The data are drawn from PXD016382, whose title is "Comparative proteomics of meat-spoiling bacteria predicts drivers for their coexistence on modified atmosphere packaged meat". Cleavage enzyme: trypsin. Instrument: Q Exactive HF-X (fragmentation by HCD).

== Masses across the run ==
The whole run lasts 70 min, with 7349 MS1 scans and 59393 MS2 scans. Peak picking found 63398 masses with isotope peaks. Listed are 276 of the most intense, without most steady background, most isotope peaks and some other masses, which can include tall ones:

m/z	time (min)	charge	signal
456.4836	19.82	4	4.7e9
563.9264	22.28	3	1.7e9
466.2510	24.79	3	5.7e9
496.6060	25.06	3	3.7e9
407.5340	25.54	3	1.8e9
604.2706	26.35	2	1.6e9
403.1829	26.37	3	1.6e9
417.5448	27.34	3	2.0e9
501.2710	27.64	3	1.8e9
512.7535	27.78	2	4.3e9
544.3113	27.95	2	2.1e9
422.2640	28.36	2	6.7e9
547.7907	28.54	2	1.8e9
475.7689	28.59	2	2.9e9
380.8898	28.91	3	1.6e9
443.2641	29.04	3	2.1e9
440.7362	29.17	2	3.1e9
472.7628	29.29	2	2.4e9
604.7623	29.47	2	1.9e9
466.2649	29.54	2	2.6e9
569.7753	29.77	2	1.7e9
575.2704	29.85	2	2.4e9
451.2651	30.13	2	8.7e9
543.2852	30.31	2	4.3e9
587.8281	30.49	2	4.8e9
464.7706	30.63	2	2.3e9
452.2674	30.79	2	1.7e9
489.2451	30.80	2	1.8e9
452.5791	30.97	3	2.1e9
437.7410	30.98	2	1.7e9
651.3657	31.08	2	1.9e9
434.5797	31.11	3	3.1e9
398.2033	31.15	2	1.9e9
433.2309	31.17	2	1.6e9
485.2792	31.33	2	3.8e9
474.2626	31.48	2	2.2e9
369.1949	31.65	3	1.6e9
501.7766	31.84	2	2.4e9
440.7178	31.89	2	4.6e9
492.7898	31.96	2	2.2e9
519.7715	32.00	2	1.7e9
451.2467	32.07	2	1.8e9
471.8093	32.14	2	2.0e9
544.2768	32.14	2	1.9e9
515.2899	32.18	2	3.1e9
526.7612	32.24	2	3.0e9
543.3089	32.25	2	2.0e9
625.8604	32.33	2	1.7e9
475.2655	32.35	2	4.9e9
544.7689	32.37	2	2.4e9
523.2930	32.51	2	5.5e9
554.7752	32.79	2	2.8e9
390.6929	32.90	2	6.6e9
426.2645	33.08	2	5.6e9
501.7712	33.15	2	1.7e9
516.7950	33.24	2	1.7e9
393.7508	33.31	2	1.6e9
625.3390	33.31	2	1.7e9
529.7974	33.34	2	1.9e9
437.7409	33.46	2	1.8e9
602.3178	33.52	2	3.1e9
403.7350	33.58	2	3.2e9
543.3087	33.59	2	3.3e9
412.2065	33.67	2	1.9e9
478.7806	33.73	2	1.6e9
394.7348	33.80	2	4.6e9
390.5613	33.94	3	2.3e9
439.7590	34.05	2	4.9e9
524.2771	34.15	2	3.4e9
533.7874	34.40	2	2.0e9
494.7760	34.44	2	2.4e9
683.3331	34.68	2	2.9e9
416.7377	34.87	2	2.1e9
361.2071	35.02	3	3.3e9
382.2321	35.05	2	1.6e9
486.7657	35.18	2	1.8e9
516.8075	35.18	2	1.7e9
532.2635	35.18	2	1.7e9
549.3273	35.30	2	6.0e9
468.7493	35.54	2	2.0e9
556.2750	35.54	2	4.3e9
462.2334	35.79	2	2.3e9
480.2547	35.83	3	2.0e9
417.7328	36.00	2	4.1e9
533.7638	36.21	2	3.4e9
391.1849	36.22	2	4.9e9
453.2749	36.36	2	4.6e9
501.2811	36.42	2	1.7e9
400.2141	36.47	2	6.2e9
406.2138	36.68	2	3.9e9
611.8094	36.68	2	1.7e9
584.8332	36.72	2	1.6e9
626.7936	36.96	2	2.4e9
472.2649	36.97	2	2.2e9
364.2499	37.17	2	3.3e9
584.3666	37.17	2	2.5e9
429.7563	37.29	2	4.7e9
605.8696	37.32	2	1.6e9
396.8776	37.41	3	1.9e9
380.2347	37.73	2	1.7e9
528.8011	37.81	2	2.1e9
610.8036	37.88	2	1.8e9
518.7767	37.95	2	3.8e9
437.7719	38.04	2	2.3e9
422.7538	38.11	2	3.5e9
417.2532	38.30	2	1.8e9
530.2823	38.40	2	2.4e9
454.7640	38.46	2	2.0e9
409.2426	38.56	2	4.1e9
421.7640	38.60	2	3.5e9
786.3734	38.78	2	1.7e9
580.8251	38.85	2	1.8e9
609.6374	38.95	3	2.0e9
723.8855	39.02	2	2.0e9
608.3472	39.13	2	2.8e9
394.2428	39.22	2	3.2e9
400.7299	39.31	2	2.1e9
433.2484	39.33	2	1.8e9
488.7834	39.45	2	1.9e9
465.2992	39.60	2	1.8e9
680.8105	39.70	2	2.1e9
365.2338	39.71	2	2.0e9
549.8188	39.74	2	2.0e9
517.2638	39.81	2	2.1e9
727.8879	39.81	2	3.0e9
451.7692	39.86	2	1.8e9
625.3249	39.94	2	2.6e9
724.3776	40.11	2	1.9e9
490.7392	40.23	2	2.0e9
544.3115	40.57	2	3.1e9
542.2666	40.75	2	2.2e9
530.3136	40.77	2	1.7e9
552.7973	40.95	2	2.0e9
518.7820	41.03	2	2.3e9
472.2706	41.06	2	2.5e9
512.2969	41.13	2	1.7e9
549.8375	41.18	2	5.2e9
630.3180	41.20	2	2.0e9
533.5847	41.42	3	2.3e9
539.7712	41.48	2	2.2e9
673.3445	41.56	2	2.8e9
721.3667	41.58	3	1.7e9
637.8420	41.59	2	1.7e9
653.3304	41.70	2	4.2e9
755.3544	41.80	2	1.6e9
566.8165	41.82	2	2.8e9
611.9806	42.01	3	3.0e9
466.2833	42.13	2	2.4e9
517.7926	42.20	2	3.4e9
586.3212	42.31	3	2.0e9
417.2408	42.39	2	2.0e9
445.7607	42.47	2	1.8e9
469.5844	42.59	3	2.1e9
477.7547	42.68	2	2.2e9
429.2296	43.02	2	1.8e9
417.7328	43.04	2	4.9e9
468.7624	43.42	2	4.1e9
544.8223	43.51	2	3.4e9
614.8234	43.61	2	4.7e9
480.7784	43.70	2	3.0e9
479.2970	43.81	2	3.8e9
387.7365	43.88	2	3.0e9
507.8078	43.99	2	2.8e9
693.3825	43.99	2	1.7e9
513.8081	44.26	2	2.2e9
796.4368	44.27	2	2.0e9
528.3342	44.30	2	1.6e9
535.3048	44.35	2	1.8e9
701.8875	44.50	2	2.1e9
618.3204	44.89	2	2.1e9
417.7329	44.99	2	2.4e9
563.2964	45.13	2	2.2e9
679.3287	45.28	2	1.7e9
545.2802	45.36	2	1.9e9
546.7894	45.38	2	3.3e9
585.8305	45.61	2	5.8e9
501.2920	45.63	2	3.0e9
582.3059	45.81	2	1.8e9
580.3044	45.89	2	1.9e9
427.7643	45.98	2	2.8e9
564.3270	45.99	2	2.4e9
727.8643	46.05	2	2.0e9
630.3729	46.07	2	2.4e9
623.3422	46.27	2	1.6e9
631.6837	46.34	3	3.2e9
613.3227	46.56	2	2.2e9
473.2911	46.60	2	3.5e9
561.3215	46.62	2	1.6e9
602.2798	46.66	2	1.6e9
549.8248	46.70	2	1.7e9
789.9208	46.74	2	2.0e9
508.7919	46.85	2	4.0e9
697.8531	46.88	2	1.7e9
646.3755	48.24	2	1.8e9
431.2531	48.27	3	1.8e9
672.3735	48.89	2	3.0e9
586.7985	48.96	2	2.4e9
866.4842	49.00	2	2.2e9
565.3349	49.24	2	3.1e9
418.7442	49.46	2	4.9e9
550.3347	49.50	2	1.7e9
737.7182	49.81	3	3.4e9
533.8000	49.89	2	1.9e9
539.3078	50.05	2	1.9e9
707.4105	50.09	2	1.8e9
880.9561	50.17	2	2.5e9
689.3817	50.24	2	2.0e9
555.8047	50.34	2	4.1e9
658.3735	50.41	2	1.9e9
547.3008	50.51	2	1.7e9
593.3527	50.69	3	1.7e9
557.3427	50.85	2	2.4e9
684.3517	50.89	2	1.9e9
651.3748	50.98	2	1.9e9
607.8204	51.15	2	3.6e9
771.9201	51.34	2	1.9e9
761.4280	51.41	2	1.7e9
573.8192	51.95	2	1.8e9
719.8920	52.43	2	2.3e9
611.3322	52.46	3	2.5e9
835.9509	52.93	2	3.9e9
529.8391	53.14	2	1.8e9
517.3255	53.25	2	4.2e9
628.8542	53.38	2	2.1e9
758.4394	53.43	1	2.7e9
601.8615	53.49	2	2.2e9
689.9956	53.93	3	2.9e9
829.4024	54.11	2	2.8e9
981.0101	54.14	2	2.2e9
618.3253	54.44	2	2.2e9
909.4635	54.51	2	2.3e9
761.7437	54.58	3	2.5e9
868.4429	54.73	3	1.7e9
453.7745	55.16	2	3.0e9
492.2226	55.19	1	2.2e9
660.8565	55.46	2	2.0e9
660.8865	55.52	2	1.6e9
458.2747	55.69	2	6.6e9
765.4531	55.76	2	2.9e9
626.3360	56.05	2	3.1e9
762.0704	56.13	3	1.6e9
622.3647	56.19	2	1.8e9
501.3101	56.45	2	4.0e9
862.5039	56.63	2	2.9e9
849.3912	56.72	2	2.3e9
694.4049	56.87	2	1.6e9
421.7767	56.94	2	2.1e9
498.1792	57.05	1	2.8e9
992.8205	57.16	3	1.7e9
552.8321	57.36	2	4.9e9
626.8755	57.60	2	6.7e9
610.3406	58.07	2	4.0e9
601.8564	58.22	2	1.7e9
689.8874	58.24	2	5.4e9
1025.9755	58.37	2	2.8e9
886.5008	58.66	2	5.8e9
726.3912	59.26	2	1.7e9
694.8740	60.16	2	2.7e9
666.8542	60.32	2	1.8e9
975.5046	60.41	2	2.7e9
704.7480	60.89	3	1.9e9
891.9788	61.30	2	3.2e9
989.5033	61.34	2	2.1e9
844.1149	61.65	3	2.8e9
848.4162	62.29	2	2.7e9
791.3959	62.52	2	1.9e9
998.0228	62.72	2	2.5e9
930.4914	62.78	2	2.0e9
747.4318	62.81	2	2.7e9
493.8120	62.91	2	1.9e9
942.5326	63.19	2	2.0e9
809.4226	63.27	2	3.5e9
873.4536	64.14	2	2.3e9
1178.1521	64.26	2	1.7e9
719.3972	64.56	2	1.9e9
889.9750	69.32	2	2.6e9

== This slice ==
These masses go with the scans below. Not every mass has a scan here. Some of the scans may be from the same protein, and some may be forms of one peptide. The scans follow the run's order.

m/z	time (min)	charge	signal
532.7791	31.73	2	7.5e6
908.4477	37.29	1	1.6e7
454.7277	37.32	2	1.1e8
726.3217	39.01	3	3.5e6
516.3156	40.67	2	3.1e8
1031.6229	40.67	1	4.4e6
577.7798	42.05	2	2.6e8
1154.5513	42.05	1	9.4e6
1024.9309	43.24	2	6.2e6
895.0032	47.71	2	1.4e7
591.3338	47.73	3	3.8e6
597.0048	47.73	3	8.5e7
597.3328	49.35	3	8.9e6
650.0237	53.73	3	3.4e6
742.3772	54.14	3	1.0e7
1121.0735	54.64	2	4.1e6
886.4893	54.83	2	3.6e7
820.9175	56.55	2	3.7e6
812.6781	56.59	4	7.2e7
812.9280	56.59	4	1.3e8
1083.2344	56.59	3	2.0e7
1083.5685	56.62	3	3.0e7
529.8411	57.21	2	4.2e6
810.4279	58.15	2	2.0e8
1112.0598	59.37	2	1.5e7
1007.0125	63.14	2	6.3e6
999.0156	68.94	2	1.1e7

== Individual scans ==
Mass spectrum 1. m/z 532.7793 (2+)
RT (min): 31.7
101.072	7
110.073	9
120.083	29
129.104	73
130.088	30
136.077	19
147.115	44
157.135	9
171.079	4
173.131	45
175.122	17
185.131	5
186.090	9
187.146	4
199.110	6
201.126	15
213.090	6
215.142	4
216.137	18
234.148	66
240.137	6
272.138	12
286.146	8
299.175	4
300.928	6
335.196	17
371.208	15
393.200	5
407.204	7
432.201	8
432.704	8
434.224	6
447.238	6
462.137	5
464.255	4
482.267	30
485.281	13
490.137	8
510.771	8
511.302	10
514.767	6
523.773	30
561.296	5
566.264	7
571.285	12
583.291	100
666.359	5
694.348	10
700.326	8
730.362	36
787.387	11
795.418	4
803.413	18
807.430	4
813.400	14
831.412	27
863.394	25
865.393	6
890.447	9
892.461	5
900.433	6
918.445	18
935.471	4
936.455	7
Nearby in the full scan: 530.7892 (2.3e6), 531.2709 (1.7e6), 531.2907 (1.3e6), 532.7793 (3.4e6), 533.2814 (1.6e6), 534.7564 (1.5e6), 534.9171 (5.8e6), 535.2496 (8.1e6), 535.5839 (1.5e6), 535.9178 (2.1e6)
Peptide matches: {"RDVPDFTSK": "99%"}
From: Glutamyl-tRNA(Gln) amidotransferase subunit A (gatA, A0ABM9VA41)
Annotated peaks: 147.115 is y1; 234.148 is y2; 335.196 is y3; 482.267 is y4; 694.348 is y6; 272.138 is b2; 371.208 is b3; 583.291 is b5; 730.362 is b6; 831.412 is b7; 918.445 is b8; 129.104 is y1-H2O; 130.088 is y1-NH3; 216.137 is y2-H2O; 464.255 is y4-H2O; 566.264 is b5-NH3; 813.400 is b7-H2O; 407.204 is b7-H2O++; 900.433 is b8-H2O; 803.413 is a7; 890.447 is a8; 523.773 is parent-H2O++; 213.090 is internal-PD; 120.083 is imm. F

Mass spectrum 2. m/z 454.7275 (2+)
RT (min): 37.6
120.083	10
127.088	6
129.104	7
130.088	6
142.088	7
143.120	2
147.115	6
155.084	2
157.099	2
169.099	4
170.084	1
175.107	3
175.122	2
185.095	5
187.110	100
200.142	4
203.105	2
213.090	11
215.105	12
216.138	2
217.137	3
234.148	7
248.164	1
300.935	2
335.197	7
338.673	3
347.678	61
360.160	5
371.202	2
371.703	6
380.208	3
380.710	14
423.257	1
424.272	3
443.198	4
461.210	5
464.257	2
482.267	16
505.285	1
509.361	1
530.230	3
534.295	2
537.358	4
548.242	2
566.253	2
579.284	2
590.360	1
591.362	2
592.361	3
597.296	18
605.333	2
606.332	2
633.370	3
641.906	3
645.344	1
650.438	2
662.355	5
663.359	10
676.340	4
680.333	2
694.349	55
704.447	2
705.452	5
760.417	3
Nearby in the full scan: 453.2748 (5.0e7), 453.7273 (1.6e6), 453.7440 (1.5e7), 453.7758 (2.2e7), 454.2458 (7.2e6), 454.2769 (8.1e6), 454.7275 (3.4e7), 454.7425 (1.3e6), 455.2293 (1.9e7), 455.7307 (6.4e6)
Against scan 1, the neutral mass is about 156.10 Da lighter. The peaks in common include that scan's y1, y2, y3, y4 and y6. Shifted by that mass: that scan's b3 to 215.105 (b2 here).
Peptide matches: {"DVPDFTSK": "99%"}
From: Glutamyl-tRNA(Gln) amidotransferase subunit A (gatA, A0ABM9VA41)
Annotated peaks: 147.115 is y1; 234.148 is y2; 335.197 is y3; 482.267 is y4; 597.296 is y5; 694.349 is y6; 347.678 is y6++; 215.105 is b2; 129.104 is y1-H2O; 130.088 is y1-NH3; 216.138 is y2-H2O; 464.257 is y4-H2O; 579.284 is y5-H2O; 676.340 is y6-H2O; 338.673 is y6-H2O++; 187.110 is a2; 185.095 is internal-PD-CO; 213.090 is internal-PD; 360.160 is internal-PDF; 461.210 is internal-PDFT; 548.242 is internal-PDFTS; 120.083 is imm. F

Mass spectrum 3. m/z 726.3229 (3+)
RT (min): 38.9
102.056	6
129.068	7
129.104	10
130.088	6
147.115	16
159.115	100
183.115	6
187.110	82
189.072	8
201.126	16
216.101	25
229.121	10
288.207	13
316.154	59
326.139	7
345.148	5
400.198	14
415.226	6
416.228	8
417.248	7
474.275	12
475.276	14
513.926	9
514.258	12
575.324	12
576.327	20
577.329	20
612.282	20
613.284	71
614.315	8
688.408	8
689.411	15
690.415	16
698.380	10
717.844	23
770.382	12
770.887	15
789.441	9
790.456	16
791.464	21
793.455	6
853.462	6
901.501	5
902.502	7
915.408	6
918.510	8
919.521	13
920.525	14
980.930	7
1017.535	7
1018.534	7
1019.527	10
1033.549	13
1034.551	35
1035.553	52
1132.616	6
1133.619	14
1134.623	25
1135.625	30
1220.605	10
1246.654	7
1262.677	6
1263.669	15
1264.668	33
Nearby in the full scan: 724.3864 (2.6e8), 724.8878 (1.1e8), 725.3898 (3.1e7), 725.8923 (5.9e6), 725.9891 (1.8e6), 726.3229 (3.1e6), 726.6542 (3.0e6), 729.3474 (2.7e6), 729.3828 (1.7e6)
Peptide matches: {"TNMDEFAM[+15.9949]GGSTETSYYKK via the M+1 peak": "25%"}
From: Glutamyl-tRNA(Gln) amidotransferase subunit A (gatA, A0ABM9VA41), if the peptide is right
Annotated peaks: 147.115 is y1; 915.408 is y16++; 980.930 is y17++; 216.101 is b2; 130.088 is y1-NH3; 102.056 is imm. E

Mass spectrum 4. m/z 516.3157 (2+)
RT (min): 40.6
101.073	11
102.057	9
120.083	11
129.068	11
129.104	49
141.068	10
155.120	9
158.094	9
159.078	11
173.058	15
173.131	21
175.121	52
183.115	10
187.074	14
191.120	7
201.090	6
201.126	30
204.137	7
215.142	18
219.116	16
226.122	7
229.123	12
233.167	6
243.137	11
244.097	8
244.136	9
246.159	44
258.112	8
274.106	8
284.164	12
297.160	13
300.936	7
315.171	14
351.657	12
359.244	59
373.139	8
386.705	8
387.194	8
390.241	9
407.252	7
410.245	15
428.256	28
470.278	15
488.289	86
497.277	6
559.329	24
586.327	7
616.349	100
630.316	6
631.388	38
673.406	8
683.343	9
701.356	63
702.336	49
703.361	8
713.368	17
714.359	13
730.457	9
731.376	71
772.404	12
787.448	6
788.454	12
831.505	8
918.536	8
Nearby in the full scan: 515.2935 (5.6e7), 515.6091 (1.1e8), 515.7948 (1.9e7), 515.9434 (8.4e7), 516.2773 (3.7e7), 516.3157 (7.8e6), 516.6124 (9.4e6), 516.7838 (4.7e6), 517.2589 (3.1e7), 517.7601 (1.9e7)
Peptide matches: {"LSTVGAISVGK": "90%"}
From: Glutamyl-tRNA(Gln) amidotransferase subunit A (gatA, A0ABM9VA41)
Annotated peaks: 204.137 is y2; 390.241 is y4; 631.388 is y7; 730.457 is y8; 831.505 is y9; 918.536 is y10; 201.126 is b2; 129.104 is y1-H2O; 407.252 is y9-H2O++; 183.115 is b2-H2O; 284.164 is b3-H2O; 173.131 is a2

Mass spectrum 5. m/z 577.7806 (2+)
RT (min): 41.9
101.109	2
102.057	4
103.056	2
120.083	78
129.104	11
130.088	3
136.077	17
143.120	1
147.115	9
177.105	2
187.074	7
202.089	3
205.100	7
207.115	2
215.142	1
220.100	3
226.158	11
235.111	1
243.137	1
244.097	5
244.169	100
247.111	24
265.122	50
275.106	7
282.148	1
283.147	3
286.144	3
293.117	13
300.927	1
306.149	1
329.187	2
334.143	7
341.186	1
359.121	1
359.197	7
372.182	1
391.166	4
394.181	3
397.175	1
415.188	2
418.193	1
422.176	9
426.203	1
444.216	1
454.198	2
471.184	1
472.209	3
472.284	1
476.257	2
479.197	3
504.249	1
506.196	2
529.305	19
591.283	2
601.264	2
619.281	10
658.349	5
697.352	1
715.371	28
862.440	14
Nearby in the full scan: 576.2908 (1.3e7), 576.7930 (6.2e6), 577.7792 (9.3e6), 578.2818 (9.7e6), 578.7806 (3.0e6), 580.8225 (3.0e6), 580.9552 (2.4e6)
Peptide matches: {"EYFGEGIDPK": "99%"}
From: Glutamyl-tRNA(Gln) amidotransferase subunit A (gatA, A0ABM9VA41)
Annotated peaks: 147.115 is y1; 244.169 is y2; 359.197 is y3; 472.284 is y4; 529.305 is y5; 658.349 is y6; 715.371 is y7; 862.440 is y8; 293.117 is b2; 129.104 is y1-H2O; 130.088 is y1-NH3; 226.158 is y2-H2O; 341.186 is y3-H2O; 504.249 is y9-H2O++; 275.106 is b2-H2O; 422.176 is b3-H2O; 479.197 is b4-H2O; 102.057 is a1; 265.122 is a2; 177.105 is internal-FG-CO; 187.074 is internal-GE; 205.100 is internal-FG; 244.097 is internal-GEG; 286.144 is internal-GID; 334.143 is internal-FGE; 391.166 is internal-FGEG; 415.188 is internal-EGID; 101.109 is imm. K; 120.083 is imm. F; 136.077 is imm. Y

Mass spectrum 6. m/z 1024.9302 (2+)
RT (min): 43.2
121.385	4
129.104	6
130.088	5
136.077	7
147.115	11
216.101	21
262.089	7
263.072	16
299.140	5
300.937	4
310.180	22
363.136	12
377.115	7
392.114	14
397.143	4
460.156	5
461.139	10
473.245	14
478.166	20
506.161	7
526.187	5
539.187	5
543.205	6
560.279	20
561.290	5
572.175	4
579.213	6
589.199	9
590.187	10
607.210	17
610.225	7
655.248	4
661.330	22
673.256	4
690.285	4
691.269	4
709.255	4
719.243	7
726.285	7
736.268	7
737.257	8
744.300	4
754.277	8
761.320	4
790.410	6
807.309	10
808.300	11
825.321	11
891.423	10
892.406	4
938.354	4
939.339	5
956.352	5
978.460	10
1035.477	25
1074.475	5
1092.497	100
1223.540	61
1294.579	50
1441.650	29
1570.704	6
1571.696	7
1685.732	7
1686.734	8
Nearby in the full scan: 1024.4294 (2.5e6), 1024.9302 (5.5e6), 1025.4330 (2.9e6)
Peptide matches: {"TNM[+15.9949]DEFAMGGSTETSYYK via the M+1 peak": "99%"}
From: Glutamyl-tRNA(Gln) amidotransferase subunit A (gatA, A0ABM9VA41)
Annotated peaks: 147.115 is y1; 310.180 is y2; 473.245 is y3; 560.279 is y4; 661.330 is y5; 891.423 is y7; 978.460 is y8; 1035.477 is y9; 1092.497 is y10; 1223.540 is y11; 1294.579 is y12; 1441.650 is y13; 1570.704 is y14; 1685.732 is y15; 216.101 is b2; 363.136 is b3; 478.166 is b4; 607.210 is b5; 754.277 is b6; 825.321 is b7; 956.352 is b8; 129.104 is y1-H2O; 130.088 is y1-NH3; 299.140 is b3-CH4SO; 460.156 is b4-H2O; 461.139 is b4-NH3; 589.199 is b5-H2O; 590.187 is b5-NH3; 690.285 is b6-CH4SO; 736.268 is b6-H2O; 737.257 is b6-NH3; 761.320 is b7-CH4SO; 807.309 is b7-H2O; 808.300 is b7-NH3; 938.354 is b8-H2O; 939.339 is b8-NH3; 579.213 is a5; 726.285 is a6; 262.089 is internal-NM[+15.9949]; 263.072 is internal-M[+15.9949]D; 377.115 is internal-NM[+15.9949]D; 506.161 is internal-NM[+15.9949]DE; 539.187 is internal-M[+15.9949]DEF; 136.077 is imm. Y; 1571.696 is y14 isotope; 1686.734 is y15 isotope

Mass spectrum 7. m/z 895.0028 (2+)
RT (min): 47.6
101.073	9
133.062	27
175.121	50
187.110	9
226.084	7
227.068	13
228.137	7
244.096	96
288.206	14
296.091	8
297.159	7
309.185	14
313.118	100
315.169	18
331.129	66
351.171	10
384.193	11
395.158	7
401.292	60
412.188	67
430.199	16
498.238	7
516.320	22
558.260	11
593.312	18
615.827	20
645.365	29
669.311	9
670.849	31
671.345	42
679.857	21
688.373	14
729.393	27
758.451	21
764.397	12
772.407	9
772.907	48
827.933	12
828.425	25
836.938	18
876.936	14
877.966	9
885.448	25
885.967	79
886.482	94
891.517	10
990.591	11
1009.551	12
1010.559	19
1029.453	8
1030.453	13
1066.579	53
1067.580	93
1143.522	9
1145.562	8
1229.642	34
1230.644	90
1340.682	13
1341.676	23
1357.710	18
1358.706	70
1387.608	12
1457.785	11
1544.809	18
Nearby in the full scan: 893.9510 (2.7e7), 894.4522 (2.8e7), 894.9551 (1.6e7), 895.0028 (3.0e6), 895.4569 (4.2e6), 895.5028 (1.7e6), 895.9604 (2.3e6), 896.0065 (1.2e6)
Peptide matches: {"QPAAFNGIVGLKPTYGR": "90%"}
From: Glutamyl-tRNA(Gln) amidotransferase subunit A (gatA, A0ABM9VA41)
Annotated peaks: 175.121 is y1; 593.312 is y5; 891.517 is y8; 990.591 is y9; 297.159 is b3; 351.171 is b4-NH3; 498.238 is b5-NH3; 669.311 is b7-NH3; 101.073 is a1; 886.482 is parent-NH3++

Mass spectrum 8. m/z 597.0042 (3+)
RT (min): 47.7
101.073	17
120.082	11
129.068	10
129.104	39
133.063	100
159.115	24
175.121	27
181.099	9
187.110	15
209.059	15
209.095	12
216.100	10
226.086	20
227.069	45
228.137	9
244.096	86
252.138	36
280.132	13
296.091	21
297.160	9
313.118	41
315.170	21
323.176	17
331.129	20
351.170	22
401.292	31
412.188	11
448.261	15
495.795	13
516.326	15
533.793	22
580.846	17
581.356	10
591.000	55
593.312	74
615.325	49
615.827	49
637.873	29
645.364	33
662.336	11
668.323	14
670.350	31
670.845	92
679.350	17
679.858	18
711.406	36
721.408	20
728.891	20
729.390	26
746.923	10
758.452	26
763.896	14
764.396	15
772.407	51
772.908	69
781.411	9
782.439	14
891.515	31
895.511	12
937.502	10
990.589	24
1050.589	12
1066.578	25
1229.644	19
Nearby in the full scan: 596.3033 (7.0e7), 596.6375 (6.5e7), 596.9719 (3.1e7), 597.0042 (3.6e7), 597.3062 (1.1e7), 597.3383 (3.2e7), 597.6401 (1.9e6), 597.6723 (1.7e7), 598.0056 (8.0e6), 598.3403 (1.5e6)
Same neutral mass as scan 7, at another charge and at about the same time. The peaks in common include scan 7's b3, y1, y5, y8 and y9.
Peptide matches: {"QPAAFNGIVGLKPTYGR": "99%"}
From: Glutamyl-tRNA(Gln) amidotransferase subunit A (gatA, A0ABM9VA41)
Annotated peaks: 175.121 is y1; 593.312 is y5; 721.408 is y6; 891.515 is y8; 990.589 is y9; 495.795 is y9++; 580.846 is y11++; 637.873 is y12++; 711.406 is y13++; 746.923 is y14++; 782.439 is y15++; 297.160 is b3; 209.095 is b2-NH3; 280.132 is b3-NH3; 351.170 is b4-NH3; 668.323 is b7-H2O; 781.411 is b8-H2O; 937.502 is b10-H2O; 1050.589 is b11-H2O; 101.073 is a1; 591.000 is parent-H2O+++; 120.082 is imm. F
Probable co-eluting peptide: DQSVQYGNHIEDLIR (3+, m/z 596.30): 244.096 is b2; 331.129 is b3; 401.292 is y3; 645.364 is y5; 758.452 is y6; 895.511 is y7; 1066.578 is y9; 1229.644 is y10

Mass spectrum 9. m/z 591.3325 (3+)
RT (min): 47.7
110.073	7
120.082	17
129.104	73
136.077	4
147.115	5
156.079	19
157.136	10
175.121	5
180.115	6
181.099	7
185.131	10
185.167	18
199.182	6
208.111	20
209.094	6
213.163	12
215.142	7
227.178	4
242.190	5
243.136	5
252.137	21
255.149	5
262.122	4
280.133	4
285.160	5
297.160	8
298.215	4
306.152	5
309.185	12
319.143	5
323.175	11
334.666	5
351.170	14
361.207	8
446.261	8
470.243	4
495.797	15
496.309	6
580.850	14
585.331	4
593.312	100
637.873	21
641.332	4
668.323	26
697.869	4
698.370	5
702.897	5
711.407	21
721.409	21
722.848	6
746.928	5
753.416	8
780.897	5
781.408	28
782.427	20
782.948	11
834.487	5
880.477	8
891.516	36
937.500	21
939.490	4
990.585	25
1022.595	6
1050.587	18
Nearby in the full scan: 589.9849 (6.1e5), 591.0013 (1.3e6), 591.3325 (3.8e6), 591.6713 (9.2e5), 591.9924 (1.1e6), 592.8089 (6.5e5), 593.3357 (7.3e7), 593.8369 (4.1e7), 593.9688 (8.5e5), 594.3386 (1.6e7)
Against scan 8, the neutral mass is about 17.02 Da lighter. The peaks in common include scan 8's y6, y8, y9, y9++, y11++, y12++, y13++ and y14++.
Peptide matches: {"[-17.0265]-QPAAFNGIVGLKPTYGR": "90%"}
From: Glutamyl-tRNA(Gln) amidotransferase subunit A (gatA, A0ABM9VA41)
Annotated peaks: 175.121 is y1; 593.312 is y5; 297.160 is y5++; 721.409 is y6; 361.207 is y6++; 834.487 is y7; 891.516 is y8; 446.261 is y8++; 990.585 is y9; 495.797 is y9++; 580.850 is y11++; 637.873 is y12++; 711.407 is y13++; 746.928 is y14++; 209.094 is b2; 280.133 is b3; 351.170 is b4; 702.897 is y13-NH3++; 262.122 is b3-H2O; 181.099 is a2; 252.137 is a3; 323.175 is a4; 585.331 is parent-H2O+++; 185.167 is internal-IV-CO; 213.163 is internal-IV; 242.190 is internal-LK; 285.160 is internal-NGI; 319.143 is internal-FNG; 120.082 is imm. F; 136.077 is imm. Y

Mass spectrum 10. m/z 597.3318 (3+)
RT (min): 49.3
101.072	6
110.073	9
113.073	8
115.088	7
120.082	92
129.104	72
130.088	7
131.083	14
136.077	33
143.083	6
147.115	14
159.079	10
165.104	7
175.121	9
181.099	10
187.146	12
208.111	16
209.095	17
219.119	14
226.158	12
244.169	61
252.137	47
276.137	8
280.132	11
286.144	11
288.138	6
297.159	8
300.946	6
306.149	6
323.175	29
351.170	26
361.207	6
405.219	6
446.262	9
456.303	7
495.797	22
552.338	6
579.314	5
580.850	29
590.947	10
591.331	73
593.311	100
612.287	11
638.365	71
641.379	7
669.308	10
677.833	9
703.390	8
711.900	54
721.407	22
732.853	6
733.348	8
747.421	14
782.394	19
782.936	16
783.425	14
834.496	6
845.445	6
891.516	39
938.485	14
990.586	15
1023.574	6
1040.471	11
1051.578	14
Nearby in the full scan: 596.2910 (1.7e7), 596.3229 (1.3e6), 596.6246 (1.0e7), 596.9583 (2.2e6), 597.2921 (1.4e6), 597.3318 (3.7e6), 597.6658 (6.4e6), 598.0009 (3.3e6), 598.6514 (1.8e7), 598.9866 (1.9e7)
Compared with scan 7, the neutral mass is about 0.98 Da heavier. Recurring here: scan 7's b3, y1, y5, y8 and y9.
Peptide matches: {"QPAAFN[+0.9840]GIVGLKPTYGR": "99%"}
From: Glutamyl-tRNA(Gln) amidotransferase subunit A (gatA, A0ABM9VA41)
Annotated peaks: 175.121 is y1; 593.311 is y5; 721.407 is y6; 361.207 is y6++; 834.496 is y7; 891.516 is y8; 446.262 is y8++; 990.586 is y9; 495.797 is y9++; 552.338 is y10++; 580.850 is y11++; 638.365 is y12++; 711.900 is y13++; 747.421 is y14++; 782.936 is y15++; 297.159 is b3; 208.111 is b2-H2O; 209.095 is b2-NH3; 280.132 is b3-NH3; 351.170 is b4-NH3; 612.287 is b6-H2O; 669.308 is b7-H2O; 782.394 is b8-H2O; 938.485 is b10-H2O; 1051.578 is b11-H2O; 101.072 is a1; 591.331 is parent-H2O+++; 115.088 is internal-AA-CO; 143.083 is internal-AA; 226.158 is internal-KP; 286.144 is internal-N[+0.9840]GI; 120.082 is imm. F; 136.077 is imm. Y

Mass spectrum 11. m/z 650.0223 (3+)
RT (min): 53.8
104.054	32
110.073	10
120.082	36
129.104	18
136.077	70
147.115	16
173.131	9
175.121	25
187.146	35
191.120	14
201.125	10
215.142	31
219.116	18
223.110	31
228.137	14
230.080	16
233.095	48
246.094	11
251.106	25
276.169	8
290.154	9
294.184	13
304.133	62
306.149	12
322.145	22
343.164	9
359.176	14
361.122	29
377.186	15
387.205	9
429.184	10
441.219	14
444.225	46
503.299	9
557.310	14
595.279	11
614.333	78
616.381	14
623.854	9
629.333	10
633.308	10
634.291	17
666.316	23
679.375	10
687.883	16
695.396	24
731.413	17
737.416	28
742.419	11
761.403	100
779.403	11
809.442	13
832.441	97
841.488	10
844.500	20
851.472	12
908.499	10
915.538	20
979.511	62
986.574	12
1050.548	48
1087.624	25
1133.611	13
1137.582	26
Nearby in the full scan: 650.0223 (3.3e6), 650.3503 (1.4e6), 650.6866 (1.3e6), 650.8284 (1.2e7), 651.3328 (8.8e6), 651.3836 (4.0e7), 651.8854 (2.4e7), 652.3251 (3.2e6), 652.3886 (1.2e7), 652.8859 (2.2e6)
Peptide matches: {"TVKDNALVLNTIAGFDEK": "90%"}
From: Glutamyl-tRNA(Gln) amidotransferase subunit A (gatA, A0ABM9VA41)
Annotated peaks: 147.115 is y1; 595.279 is y5; 666.316 is y6; 779.403 is y7; 201.125 is b2; 629.333 is b6; 742.419 is b7; 841.488 is b8; 129.104 is y1-H2O; 173.131 is a2; 120.082 is imm. F
Probable co-eluting peptide: YSAFAFGLGPDR (2+, m/z 650.83): 175.121 is y1; 251.106 is b2; 322.145 is b3; 387.205 is y3; 444.225 is y4; 557.310 is y5; 614.333 is y6; 761.403 is y7; 832.441 is y8; 979.511 is y9; 1050.548 is y10; 1137.582 is y11

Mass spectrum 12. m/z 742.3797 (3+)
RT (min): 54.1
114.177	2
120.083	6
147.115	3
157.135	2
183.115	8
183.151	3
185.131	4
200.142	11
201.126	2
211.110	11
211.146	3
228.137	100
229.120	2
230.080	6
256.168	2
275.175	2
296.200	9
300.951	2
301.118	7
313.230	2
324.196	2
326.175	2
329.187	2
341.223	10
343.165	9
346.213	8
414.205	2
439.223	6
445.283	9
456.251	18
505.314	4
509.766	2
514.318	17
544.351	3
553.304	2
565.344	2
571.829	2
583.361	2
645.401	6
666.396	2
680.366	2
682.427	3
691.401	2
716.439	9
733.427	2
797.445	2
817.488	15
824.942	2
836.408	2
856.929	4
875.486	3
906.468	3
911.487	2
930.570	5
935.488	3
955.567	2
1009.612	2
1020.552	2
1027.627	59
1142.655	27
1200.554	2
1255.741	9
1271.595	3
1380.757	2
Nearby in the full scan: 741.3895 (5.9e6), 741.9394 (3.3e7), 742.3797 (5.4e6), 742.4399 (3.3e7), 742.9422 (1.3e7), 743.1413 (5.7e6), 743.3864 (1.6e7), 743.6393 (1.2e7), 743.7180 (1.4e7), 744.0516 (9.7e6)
Peptide matches: {"DNALVLNTIAGFDEKDSTSSK": "90%"}
From: Glutamyl-tRNA(Gln) amidotransferase subunit A (gatA, A0ABM9VA41)
Annotated peaks: 147.115 is y1; 1200.554 is y11; 1271.595 is y12; 856.929 is y16++; 906.468 is y17++; 230.080 is b2; 301.118 is b3; 414.205 is b4; 120.083 is imm. F
Probable co-eluting peptide: LNIDPLTATVVAQK (2+, m/z 741.94): 228.137 is b2; 275.175 is y2; 341.223 is b3; 346.213 is y3; 445.283 is y4; 456.251 is b4; 544.351 is y5; 553.304 is b5; 645.401 is y6; 716.439 is y7; 817.488 is y8; 930.570 is y9; 1027.627 is y10; 1142.655 is y11; 1255.741 is y12

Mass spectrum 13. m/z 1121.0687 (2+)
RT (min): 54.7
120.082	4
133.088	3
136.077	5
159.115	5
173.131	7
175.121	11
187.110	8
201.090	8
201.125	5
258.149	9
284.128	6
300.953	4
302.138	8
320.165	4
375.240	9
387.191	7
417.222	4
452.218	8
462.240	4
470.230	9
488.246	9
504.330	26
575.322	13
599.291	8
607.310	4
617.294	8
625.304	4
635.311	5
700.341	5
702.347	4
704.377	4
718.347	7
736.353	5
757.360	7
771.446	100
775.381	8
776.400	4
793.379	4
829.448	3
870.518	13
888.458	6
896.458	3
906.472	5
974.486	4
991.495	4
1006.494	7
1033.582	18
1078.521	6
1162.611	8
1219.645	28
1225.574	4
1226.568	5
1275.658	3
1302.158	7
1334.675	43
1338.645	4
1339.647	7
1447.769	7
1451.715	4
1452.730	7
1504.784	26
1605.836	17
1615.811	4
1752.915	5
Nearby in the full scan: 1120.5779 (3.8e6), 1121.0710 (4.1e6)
Peptide matches: {"YGVAAYYIIM[+15.9949]SSEASSNLQR via the M+2 peak": "85%"}
From: Glutamyl-tRNA(Gln) amidotransferase subunit A (gatA, A0ABM9VA41)
Annotated peaks: 175.121 is y1; 704.377 is y6; 991.495 is y9; 1078.521 is y10; 1225.574 is y11; 1338.645 is y12; 1451.715 is y13; 320.165 is b3; 462.240 is b5; 625.304 is b6; 136.077 is imm. Y; 1226.568 is y11 isotope; 1339.647 is y12 isotope; 1452.730 is y13 isotope

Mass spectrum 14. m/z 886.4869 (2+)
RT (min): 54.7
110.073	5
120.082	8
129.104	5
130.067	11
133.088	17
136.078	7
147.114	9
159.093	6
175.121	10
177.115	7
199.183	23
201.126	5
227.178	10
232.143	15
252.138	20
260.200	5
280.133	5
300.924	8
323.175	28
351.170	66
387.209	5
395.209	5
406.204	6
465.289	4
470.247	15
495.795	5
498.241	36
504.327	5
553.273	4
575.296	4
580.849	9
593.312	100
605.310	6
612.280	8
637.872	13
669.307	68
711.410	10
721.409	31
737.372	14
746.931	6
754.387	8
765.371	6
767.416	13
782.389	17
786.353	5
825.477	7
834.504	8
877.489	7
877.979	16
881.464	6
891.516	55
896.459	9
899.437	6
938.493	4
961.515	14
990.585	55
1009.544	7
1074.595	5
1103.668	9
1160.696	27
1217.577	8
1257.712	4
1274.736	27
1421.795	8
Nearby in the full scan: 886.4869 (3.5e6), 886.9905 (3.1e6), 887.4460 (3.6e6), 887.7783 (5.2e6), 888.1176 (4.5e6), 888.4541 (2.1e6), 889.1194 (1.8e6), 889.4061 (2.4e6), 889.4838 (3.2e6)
Same neutral mass as scan 9, in a different charge state, but 7 min later. Recurring here: scan 9's y6, y8, y9, y9++, y11++, y12++, y13++ and y14++.
Peptide matches: {"[-17.0265]-QPAAFNGIVGLKPTYGR": "99%"}
From: Glutamyl-tRNA(Gln) amidotransferase subunit A (gatA, A0ABM9VA41)
Annotated peaks: 175.121 is y1; 232.143 is y2; 395.209 is y3; 593.312 is y5; 721.409 is y6; 891.516 is y8; 990.585 is y9; 495.795 is y9++; 1103.668 is y10; 1160.696 is y11; 580.849 is y11++; 1274.736 is y12; 637.872 is y12++; 1421.795 is y13; 711.410 is y13++; 746.931 is y14++; 280.133 is b3; 351.170 is b4; 498.241 is b5; 612.280 is b6; 669.307 is b7; 782.389 is b8; 881.464 is b9; 938.493 is b10; 575.296 is y5-H2O; 1257.712 is y12-NH3; 765.371 is b8-NH3; 252.138 is a3; 323.175 is a4; 470.247 is a5; 877.489 is parent-H2O++; 877.979 is parent-NH3++; 387.209 is internal-PAAF; 120.082 is imm. F; 136.078 is imm. Y

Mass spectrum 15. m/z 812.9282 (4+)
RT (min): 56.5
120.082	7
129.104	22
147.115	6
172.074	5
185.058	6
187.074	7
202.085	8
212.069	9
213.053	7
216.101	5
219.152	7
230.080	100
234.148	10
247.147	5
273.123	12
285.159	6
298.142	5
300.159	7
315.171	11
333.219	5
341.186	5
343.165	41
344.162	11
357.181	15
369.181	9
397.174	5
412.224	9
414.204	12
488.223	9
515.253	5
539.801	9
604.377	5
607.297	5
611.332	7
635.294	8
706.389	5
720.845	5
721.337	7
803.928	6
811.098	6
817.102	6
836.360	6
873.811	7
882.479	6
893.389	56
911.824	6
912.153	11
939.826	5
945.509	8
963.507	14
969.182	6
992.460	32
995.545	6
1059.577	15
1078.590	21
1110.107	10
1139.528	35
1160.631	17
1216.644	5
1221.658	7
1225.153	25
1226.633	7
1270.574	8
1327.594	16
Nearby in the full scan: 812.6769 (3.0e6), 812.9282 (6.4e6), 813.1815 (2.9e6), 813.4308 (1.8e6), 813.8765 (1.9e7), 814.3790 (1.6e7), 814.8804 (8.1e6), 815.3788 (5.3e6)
Peptide matches: {"DNLATNGIETTGASHILEGFKPVYDATVVSK via the M+1 peak": "75%", "DNLATN[+0.9840]GIETTGASHILEGFKPVYDATVVSK": "25%"}
Either deamidation, or the instrument picked a heavier isotope.
From: Glutamyl-tRNA(Gln) amidotransferase subunit A (gatA, A0ABM9VA41)
Annotated peaks, taking the likeliest candidate: 147.115 is y1; 234.148 is y2; 333.219 is y3; 604.377 is y6; 882.479 is y8; 1078.590 is y10; 539.801 is y10++; 995.545 is y18++; 1059.577 is y20++; 1110.107 is y21++; 1160.631 is y22++; 1225.153 is y23++; 817.102 is y23+++; 873.811 is y25+++; 911.824 is y26+++; 945.509 is y27+++; 969.182 is y28+++; 230.080 is b2; 343.165 is b3; 414.204 is b4; 515.253 is b5; 129.104 is y1-H2O; 1216.644 is y23-NH3++; 212.069 is b2-H2O; 213.053 is b2-NH3; 397.174 is b4-NH3; 202.085 is a2; 315.171 is a3; 172.074 is internal-NG; 187.074 is internal-EG; 216.101 is internal-TN; 273.123 is internal-TNG; 285.159 is internal-NGI; 300.159 is internal-GIE; 344.162 is internal-ATNG; 120.082 is imm. F; 912.153 is y26+++ isotope

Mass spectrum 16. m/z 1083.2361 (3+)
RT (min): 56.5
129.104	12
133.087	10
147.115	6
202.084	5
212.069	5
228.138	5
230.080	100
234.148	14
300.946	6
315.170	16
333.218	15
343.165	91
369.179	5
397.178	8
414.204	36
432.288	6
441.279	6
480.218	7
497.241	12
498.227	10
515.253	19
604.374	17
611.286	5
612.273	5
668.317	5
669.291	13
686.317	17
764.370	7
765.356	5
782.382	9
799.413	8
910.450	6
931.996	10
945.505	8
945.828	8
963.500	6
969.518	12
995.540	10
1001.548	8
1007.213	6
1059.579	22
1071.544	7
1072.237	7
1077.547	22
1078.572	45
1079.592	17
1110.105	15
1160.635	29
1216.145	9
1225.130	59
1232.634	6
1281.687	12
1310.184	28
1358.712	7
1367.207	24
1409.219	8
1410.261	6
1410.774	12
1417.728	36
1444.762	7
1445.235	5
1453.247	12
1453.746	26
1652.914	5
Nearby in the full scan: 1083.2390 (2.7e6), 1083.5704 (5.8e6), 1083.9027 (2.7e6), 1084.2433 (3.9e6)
Peptide matches: {"DNLATNGIETTGASHILEGFKPVYDATVVSK": "99%"}
From: Glutamyl-tRNA(Gln) amidotransferase subunit A (gatA, A0ABM9VA41)
Annotated peaks: 147.115 is y1; 234.148 is y2; 333.218 is y3; 432.288 is y4; 604.374 is y6; 1410.774 is y13; 1652.914 is y15; 995.540 is y18++; 1059.579 is y20++; 1110.105 is y21++; 1160.635 is y22++; 1225.130 is y23++; 1281.687 is y24++; 1310.184 is y25++; 1367.207 is y26++; 1417.728 is y27++; 1453.247 is y28++; 230.080 is b2; 343.165 is b3; 414.204 is b4; 515.253 is b5; 686.317 is b7; 799.413 is b8; 129.104 is y1-H2O; 1216.145 is y23-H2O++; 1358.712 is y26-NH3++; 1409.219 is y27-NH3++; 1444.762 is y28-NH3++; 212.069 is b2-H2O; 397.178 is b4-NH3; 497.241 is b5-H2O; 498.227 is b5-NH3; 611.286 is b6-H2O; 612.273 is b6-NH3; 668.317 is b7-H2O; 669.291 is b7-NH3; 782.382 is b8-NH3; 910.450 is b18-H2O++; 202.084 is a2; 315.170 is a3; 1077.547 is parent-NH3+++; 228.138 is internal-NL; 1453.746 is y28++ isotope

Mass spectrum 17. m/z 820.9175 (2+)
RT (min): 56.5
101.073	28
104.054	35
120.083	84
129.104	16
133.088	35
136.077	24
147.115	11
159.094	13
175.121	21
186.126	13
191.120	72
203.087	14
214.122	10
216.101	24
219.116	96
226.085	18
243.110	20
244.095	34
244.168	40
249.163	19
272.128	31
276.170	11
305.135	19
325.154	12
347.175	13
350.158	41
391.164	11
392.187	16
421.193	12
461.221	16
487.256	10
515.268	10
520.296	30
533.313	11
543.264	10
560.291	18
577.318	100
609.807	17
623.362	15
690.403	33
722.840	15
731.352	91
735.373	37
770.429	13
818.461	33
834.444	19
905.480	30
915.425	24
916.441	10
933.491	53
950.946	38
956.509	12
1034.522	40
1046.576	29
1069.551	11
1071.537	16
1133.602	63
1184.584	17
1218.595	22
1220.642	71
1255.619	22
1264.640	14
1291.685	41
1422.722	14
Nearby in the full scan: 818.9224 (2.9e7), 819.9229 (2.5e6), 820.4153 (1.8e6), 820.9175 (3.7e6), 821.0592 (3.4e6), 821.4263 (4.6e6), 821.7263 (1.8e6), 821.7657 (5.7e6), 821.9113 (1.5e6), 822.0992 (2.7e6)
Peptide matches: {"FAMASSLDQIGPFTR": "99%"}
From: Glutamyl-tRNA(Gln) amidotransferase subunit A (gatA, A0ABM9VA41)
Annotated peaks: 175.121 is y1; 276.170 is y2; 520.296 is y4; 577.318 is y5; 690.403 is y6; 818.461 is y7; 933.491 is y8; 1046.576 is y9; 1133.602 is y10; 1220.642 is y11; 1291.685 is y12; 1422.722 is y13; 219.116 is b2; 350.158 is b3; 421.193 is b4; 1218.595 is b12; 560.291 is y5-NH3; 191.120 is a2; 203.087 is internal-AM; 216.101 is internal-DQ-CO; 244.095 is internal-DQ; 101.073 is imm. Q; 104.054 is imm. M; 120.083 is imm. F

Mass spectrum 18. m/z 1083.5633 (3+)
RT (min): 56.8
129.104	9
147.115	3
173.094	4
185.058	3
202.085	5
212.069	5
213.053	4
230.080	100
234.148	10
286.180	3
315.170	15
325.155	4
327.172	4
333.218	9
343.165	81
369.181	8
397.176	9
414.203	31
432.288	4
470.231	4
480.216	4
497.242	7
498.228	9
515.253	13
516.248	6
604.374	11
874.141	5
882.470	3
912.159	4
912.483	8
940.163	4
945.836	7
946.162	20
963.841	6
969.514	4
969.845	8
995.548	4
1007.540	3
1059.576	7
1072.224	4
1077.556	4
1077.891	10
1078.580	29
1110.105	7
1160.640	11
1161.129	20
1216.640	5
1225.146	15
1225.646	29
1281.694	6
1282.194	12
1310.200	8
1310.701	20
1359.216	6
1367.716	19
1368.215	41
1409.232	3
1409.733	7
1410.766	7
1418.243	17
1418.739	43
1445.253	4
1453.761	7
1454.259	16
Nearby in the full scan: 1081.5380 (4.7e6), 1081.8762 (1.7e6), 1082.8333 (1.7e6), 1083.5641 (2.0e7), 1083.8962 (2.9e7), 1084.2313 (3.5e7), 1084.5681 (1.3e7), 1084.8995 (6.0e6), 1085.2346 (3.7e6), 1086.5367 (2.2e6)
Against scan 16, this peptide measures about 0.98 Da heavier. Shared peaks include that scan's y4, y6, y18++, y20++, y21++, y23++, y24++ and y25++. Moved by the same mass, divided by the ion's charge: that scan's y26++ to 1367.716, y27++ to 1418.243, y28++ to 1453.761.
Peptide matches: {"DNLATN[+0.9840]GIETTGASHILEGFKPVYDATVVSK": "90%"}
From: Glutamyl-tRNA(Gln) amidotransferase subunit A (gatA, A0ABM9VA41)
Annotated peaks: 147.115 is y1; 234.148 is y2; 333.218 is y3; 432.288 is y4; 604.374 is y6; 882.470 is y8; 995.548 is y18++; 1059.576 is y20++; 1110.105 is y21++; 1225.146 is y23++; 1281.694 is y24++; 1310.200 is y25++; 1367.716 is y26++; 1418.243 is y27++; 1453.761 is y28++; 969.514 is y28+++; 230.080 is b2; 343.165 is b3; 414.203 is b4; 515.253 is b5; 129.104 is y1-H2O; 1216.640 is y23-NH3++; 1359.216 is y26-NH3++; 1409.232 is y27-H2O++; 1409.733 is y27-NH3++; 1445.253 is y28-NH3++; 212.069 is b2-H2O; 213.053 is b2-NH3; 325.155 is b3-H2O; 397.176 is b4-NH3; 497.242 is b5-H2O; 498.228 is b5-NH3; 202.085 is a2; 315.170 is a3; 1077.556 is parent-H2O+++; 1077.891 is parent-NH3+++; 173.094 is internal-AT; 286.180 is internal-LAT; 969.845 is y28+++ isotope; 1225.646 is y23++ isotope; 1282.194 is y24++ isotope; 1310.701 is y25++ isotope; 1368.215 is y26++ isotope; 1418.739 is y27++ isotope; 1454.259 is y28++ isotope

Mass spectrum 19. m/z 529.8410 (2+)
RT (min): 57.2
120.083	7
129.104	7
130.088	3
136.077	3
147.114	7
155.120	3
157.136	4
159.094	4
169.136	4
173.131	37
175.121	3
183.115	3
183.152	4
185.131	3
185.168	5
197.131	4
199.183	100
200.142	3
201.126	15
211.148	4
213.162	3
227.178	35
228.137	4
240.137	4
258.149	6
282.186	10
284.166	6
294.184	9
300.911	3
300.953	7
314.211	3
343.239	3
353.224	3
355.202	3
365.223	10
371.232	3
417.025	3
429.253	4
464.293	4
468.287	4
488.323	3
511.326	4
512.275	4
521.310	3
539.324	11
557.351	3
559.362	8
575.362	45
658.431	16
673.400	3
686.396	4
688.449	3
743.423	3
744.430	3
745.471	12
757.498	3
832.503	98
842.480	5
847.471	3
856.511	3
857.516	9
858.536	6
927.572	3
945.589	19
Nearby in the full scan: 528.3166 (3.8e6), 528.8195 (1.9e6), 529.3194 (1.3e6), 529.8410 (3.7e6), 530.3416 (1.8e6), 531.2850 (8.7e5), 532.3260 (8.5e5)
Peptide matches: {"ILSGLPLAFK": "99%"}
From: Glutamyl-tRNA(Gln) amidotransferase subunit A (gatA, A0ABM9VA41)
Annotated peaks: 147.114 is y1; 294.184 is y2; 365.223 is y3; 575.362 is y5; 688.449 is y6; 745.471 is y7; 832.503 is y8; 945.589 is y9; 227.178 is b2; 314.211 is b3; 371.232 is b4; 129.104 is y1-H2O; 130.088 is y1-NH3; 927.572 is y9-H2O; 464.293 is y9-H2O++; 353.224 is b4-H2O; 199.183 is a2; 343.239 is a4; 157.136 is internal-LA-CO; 173.131 is internal-LS-CO; 183.115 is internal-LS-H2O; 183.152 is internal-LP-CO; 185.131 is internal-LA; 201.126 is internal-LS; 211.148 is internal-LP; 240.137 is internal-LSG-H2O; 258.149 is internal-LSG; 282.186 is internal-PLA; 355.202 is internal-SGLP; 429.253 is internal-PLAF; 120.083 is imm. F

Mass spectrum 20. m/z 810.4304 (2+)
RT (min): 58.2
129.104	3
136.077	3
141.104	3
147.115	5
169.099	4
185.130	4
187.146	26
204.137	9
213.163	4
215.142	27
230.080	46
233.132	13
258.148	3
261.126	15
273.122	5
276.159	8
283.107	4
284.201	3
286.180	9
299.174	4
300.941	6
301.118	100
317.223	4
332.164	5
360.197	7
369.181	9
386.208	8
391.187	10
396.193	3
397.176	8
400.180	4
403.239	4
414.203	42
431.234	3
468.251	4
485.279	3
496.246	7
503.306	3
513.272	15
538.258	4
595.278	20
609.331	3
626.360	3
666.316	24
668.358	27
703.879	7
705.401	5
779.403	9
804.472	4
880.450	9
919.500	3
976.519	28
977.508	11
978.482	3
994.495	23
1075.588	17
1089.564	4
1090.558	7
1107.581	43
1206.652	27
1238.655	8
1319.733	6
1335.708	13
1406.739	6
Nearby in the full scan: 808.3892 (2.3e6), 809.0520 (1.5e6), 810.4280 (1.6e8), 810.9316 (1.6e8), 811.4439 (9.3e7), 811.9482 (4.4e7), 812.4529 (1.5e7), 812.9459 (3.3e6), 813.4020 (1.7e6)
Compared with scan 11, this peptide measures about 328.20 Da lighter. The peaks in common include scan 11's y1, y5, y6 and y7.
Peptide matches: {"DNALVLNTIAGFDEK": "99%"}
From: Glutamyl-tRNA(Gln) amidotransferase subunit A (gatA, A0ABM9VA41)
Annotated peaks: 147.115 is y1; 276.159 is y2; 391.187 is y3; 538.258 is y4; 595.278 is y5; 666.316 is y6; 779.403 is y7; 880.450 is y8; 994.495 is y9; 1107.581 is y10; 1206.652 is y11; 1319.733 is y12; 230.080 is b2; 301.118 is b3; 414.203 is b4; 513.272 is b5; 626.360 is b6; 129.104 is y1-H2O; 258.148 is y2-H2O; 1089.564 is y10-H2O; 1090.558 is y10-NH3; 283.107 is b3-H2O; 396.193 is b4-H2O; 397.176 is b4-NH3; 496.246 is b5-NH3; 609.331 is b6-NH3; 273.122 is a3; 386.208 is a4; 485.279 is a5; 185.130 is internal-AL; 213.163 is internal-LV; 284.201 is internal-ALV; 299.174 is internal-NAL
Probable co-eluting peptide: TIAPYVGDVTTWIGK (2+, m/z 810.94): 204.137 is y2; 215.142 is b2; 286.180 is b3; 317.223 is y3; 503.306 is y4; 705.401 is y6; 804.472 is y7; 919.500 is y8; 976.519 is y9; 1075.588 is y10; 1238.655 is y11; 1335.708 is y12; 1406.739 is y13

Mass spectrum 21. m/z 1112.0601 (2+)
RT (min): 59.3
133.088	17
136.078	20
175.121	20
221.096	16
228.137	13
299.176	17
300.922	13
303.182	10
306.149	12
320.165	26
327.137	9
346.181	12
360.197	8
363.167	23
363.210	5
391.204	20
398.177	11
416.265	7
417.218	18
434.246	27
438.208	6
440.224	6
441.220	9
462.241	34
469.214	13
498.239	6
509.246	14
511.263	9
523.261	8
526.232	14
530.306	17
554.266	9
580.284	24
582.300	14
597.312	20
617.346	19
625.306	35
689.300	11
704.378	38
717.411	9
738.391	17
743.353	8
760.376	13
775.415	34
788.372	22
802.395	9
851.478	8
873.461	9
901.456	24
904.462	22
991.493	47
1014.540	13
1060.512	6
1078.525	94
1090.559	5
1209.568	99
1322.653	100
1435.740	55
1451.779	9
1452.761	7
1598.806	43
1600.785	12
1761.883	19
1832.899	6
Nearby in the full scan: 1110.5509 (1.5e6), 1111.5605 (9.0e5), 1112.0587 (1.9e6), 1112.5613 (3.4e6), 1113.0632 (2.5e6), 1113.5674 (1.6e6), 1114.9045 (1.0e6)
Peptide matches: {"YGVAAYYIIMSSEASSNLQR": "99%"}
From: Glutamyl-tRNA(Gln) amidotransferase subunit A (gatA, A0ABM9VA41)
Annotated peaks: 175.121 is y1; 303.182 is y2; 416.265 is y3; 530.306 is y4; 617.346 is y5; 704.378 is y6; 775.415 is y7; 904.462 is y8; 991.493 is y9; 1078.525 is y10; 1209.568 is y11; 1322.653 is y12; 1435.740 is y13; 1598.806 is y14; 1761.883 is y15; 1832.899 is y16; 221.096 is b2; 320.165 is b3; 391.204 is b4; 462.241 is b5; 625.306 is b6; 788.372 is b7; 901.456 is b8; 1014.540 is b9; 1060.512 is y10-H2O; 363.210 is a4; 434.246 is a5; 597.312 is a6; 760.376 is a7; 873.461 is a8; 228.137 is internal-NL; 299.176 is internal-GVAA; 306.149 is internal-AAY; 327.137 is internal-YY; 398.177 is internal-AYY; 440.224 is internal-YYI; 469.214 is internal-AAYY; 511.263 is internal-AYYI; 136.078 is imm. Y

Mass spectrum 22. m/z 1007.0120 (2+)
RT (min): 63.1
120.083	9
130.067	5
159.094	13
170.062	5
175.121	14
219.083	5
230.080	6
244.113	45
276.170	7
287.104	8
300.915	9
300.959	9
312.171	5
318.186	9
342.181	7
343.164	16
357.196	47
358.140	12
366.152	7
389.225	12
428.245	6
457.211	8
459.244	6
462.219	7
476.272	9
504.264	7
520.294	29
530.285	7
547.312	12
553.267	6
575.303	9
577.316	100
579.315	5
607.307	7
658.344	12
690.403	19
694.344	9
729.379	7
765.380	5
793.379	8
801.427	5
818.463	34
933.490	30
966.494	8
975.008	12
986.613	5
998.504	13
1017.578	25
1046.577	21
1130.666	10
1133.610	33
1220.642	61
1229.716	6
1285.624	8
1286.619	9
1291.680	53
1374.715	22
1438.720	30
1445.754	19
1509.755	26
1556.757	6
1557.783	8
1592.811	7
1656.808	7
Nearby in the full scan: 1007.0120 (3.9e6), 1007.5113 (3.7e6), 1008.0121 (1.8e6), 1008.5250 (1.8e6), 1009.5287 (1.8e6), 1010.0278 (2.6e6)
Against scan 17, the neutral mass is about 372.19 Da heavier. The peaks in common include scan 17's y5, y6, y7, y8, y9, y10, y11 and y12. Shifted by that mass: that scan's b4 to 793.379 (b7 here).
Peptide matches: {"WGLFAM[+15.9949]ASSLDQIGPFTR": "99%"}
From: Glutamyl-tRNA(Gln) amidotransferase subunit A (gatA, A0ABM9VA41)
Annotated peaks: 175.121 is y1; 276.170 is y2; 520.294 is y4; 577.316 is y5; 690.403 is y6; 818.463 is y7; 933.490 is y8; 1046.577 is y9; 1133.610 is y10; 1220.642 is y11; 1291.680 is y12; 1438.720 is y13; 1509.755 is y14; 244.113 is b2; 357.196 is b3; 504.264 is b4; 575.303 is b5; 793.379 is b7; 1374.715 is y13-CH4SO; 1445.754 is y14-CH4SO; 658.344 is b6-CH4SO; 729.379 is b7-CH4SO; 476.272 is a4; 547.312 is a5; 765.380 is a7; 975.008 is parent-CH4SO++; 998.504 is parent-NH3++; 219.083 is internal-AM[+15.9949]; 318.186 is internal-GLF; 366.152 is internal-FAM[+15.9949]; 389.225 is internal-GLFA; 120.083 is imm. F; 159.094 is imm. W

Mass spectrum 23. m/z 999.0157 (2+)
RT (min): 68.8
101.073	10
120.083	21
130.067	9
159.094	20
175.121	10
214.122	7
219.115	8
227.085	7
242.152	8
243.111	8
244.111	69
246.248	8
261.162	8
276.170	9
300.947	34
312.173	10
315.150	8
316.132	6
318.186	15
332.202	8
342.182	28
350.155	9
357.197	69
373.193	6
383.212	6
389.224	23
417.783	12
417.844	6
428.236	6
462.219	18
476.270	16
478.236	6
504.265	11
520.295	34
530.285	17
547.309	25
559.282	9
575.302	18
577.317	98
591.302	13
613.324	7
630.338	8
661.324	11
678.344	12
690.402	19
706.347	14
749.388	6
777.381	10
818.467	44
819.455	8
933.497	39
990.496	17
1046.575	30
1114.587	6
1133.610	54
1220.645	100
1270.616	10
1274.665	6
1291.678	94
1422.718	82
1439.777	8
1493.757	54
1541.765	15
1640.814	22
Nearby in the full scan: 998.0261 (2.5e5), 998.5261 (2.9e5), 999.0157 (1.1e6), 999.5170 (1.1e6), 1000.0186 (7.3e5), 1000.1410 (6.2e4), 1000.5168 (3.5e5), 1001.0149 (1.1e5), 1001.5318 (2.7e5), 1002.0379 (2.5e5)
Against scan 22, the neutral mass is about 15.99 Da lighter. Shared peaks include scan 22's y5, y6, y7, y8, y9, y10, y11 and y12. Shifted by that mass: that scan's b7 to 777.381, y13 to 1422.718, y14 to 1493.757.
Peptide matches: {"WGLFAMASSLDQIGPFTR": "99%"}
From: Glutamyl-tRNA(Gln) amidotransferase subunit A (gatA, A0ABM9VA41)
Annotated peaks: 175.121 is y1; 276.170 is y2; 520.295 is y4; 577.317 is y5; 690.402 is y6; 818.467 is y7; 933.497 is y8; 1046.575 is y9; 1133.610 is y10; 1220.645 is y11; 1291.678 is y12; 1422.718 is y13; 1493.757 is y14; 1640.814 is y15; 244.111 is b2; 357.197 is b3; 504.265 is b4; 575.302 is b5; 706.347 is b6; 777.381 is b7; 1274.665 is y12-NH3; 476.270 is a4; 547.309 is a5; 749.388 is a7; 990.496 is parent-NH3++; 219.115 is internal-FA; 242.152 is internal-QI; 261.162 is internal-LF; 318.186 is internal-GLF; 332.202 is internal-LFA; 350.155 is internal-FAM; 389.224 is internal-GLFA; 101.073 is imm. Q; 120.083 is imm. F; 159.094 is imm. W

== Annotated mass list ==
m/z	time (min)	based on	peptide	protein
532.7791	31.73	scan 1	RDVPDFTSK	gatA
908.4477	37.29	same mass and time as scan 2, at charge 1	DVPDFTSK	gatA
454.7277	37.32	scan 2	DVPDFTSK	gatA
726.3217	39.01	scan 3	TNMDEFAM[+15.9949]GGSTETSYYKK via the M+1 peak (only a guess)	gatA, if the peptide is right
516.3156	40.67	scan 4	LSTVGAISVGK	gatA
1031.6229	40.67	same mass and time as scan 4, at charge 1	LSTVGAISVGK	gatA
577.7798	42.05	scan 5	EYFGEGIDPK	gatA
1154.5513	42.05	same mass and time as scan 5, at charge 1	EYFGEGIDPK	gatA
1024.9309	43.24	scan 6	TNM[+15.9949]DEFAMGGSTETSYYK via the M+1 peak	gatA
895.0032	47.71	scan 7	QPAAFNGIVGLKPTYGR	gatA
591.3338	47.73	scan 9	[-17.0265]-QPAAFNGIVGLKPTYGR	gatA
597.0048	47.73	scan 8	QPAAFNGIVGLKPTYGR	gatA
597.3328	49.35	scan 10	QPAAFN[+0.9840]GIVGLKPTYGR	gatA
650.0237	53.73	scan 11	TVKDNALVLNTIAGFDEK	gatA
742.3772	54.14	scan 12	DNALVLNTIAGFDEKDSTSSK	gatA
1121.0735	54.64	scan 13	YGVAAYYIIM[+15.9949]SSEASSNLQR via the M+2 peak	gatA
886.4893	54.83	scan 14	[-17.0265]-QPAAFNGIVGLKPTYGR	gatA
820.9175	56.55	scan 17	FAMASSLDQIGPFTR	gatA
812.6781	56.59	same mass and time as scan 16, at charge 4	DNLATNGIETTGASHILEGFKPVYDATVVSK	gatA
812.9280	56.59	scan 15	DNLATNGIETTGASHILEGFKPVYDATVVSK via the M+1 peak (uncertain)	gatA
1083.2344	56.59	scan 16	DNLATNGIETTGASHILEGFKPVYDATVVSK	gatA
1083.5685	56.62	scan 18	DNLATN[+0.9840]GIETTGASHILEGFKPVYDATVVSK	gatA
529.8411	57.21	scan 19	ILSGLPLAFK	gatA
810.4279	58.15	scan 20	DNALVLNTIAGFDEK	gatA
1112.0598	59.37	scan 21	YGVAAYYIIMSSEASSNLQR	gatA
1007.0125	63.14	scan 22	WGLFAM[+15.9949]ASSLDQIGPFTR	gatA
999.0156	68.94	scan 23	WGLFAMASSLDQIGPFTR	gatA

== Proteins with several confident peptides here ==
- Scans 1, 2, 4, 5, 6, 7, 8, 9, 10, 11, 12, 13, 14, 15, 16, 17, 18, 19, 20, 21, 22 and 23: 14 peptides of Glutamyl-tRNA(Gln) amidotransferase subunit A (gatA, A0ABM9VA41). These scans cover residues 69-138, 180-196, 200-250, 265-274 and 303-322 of its 488 residues. Scan 3 may belong here too.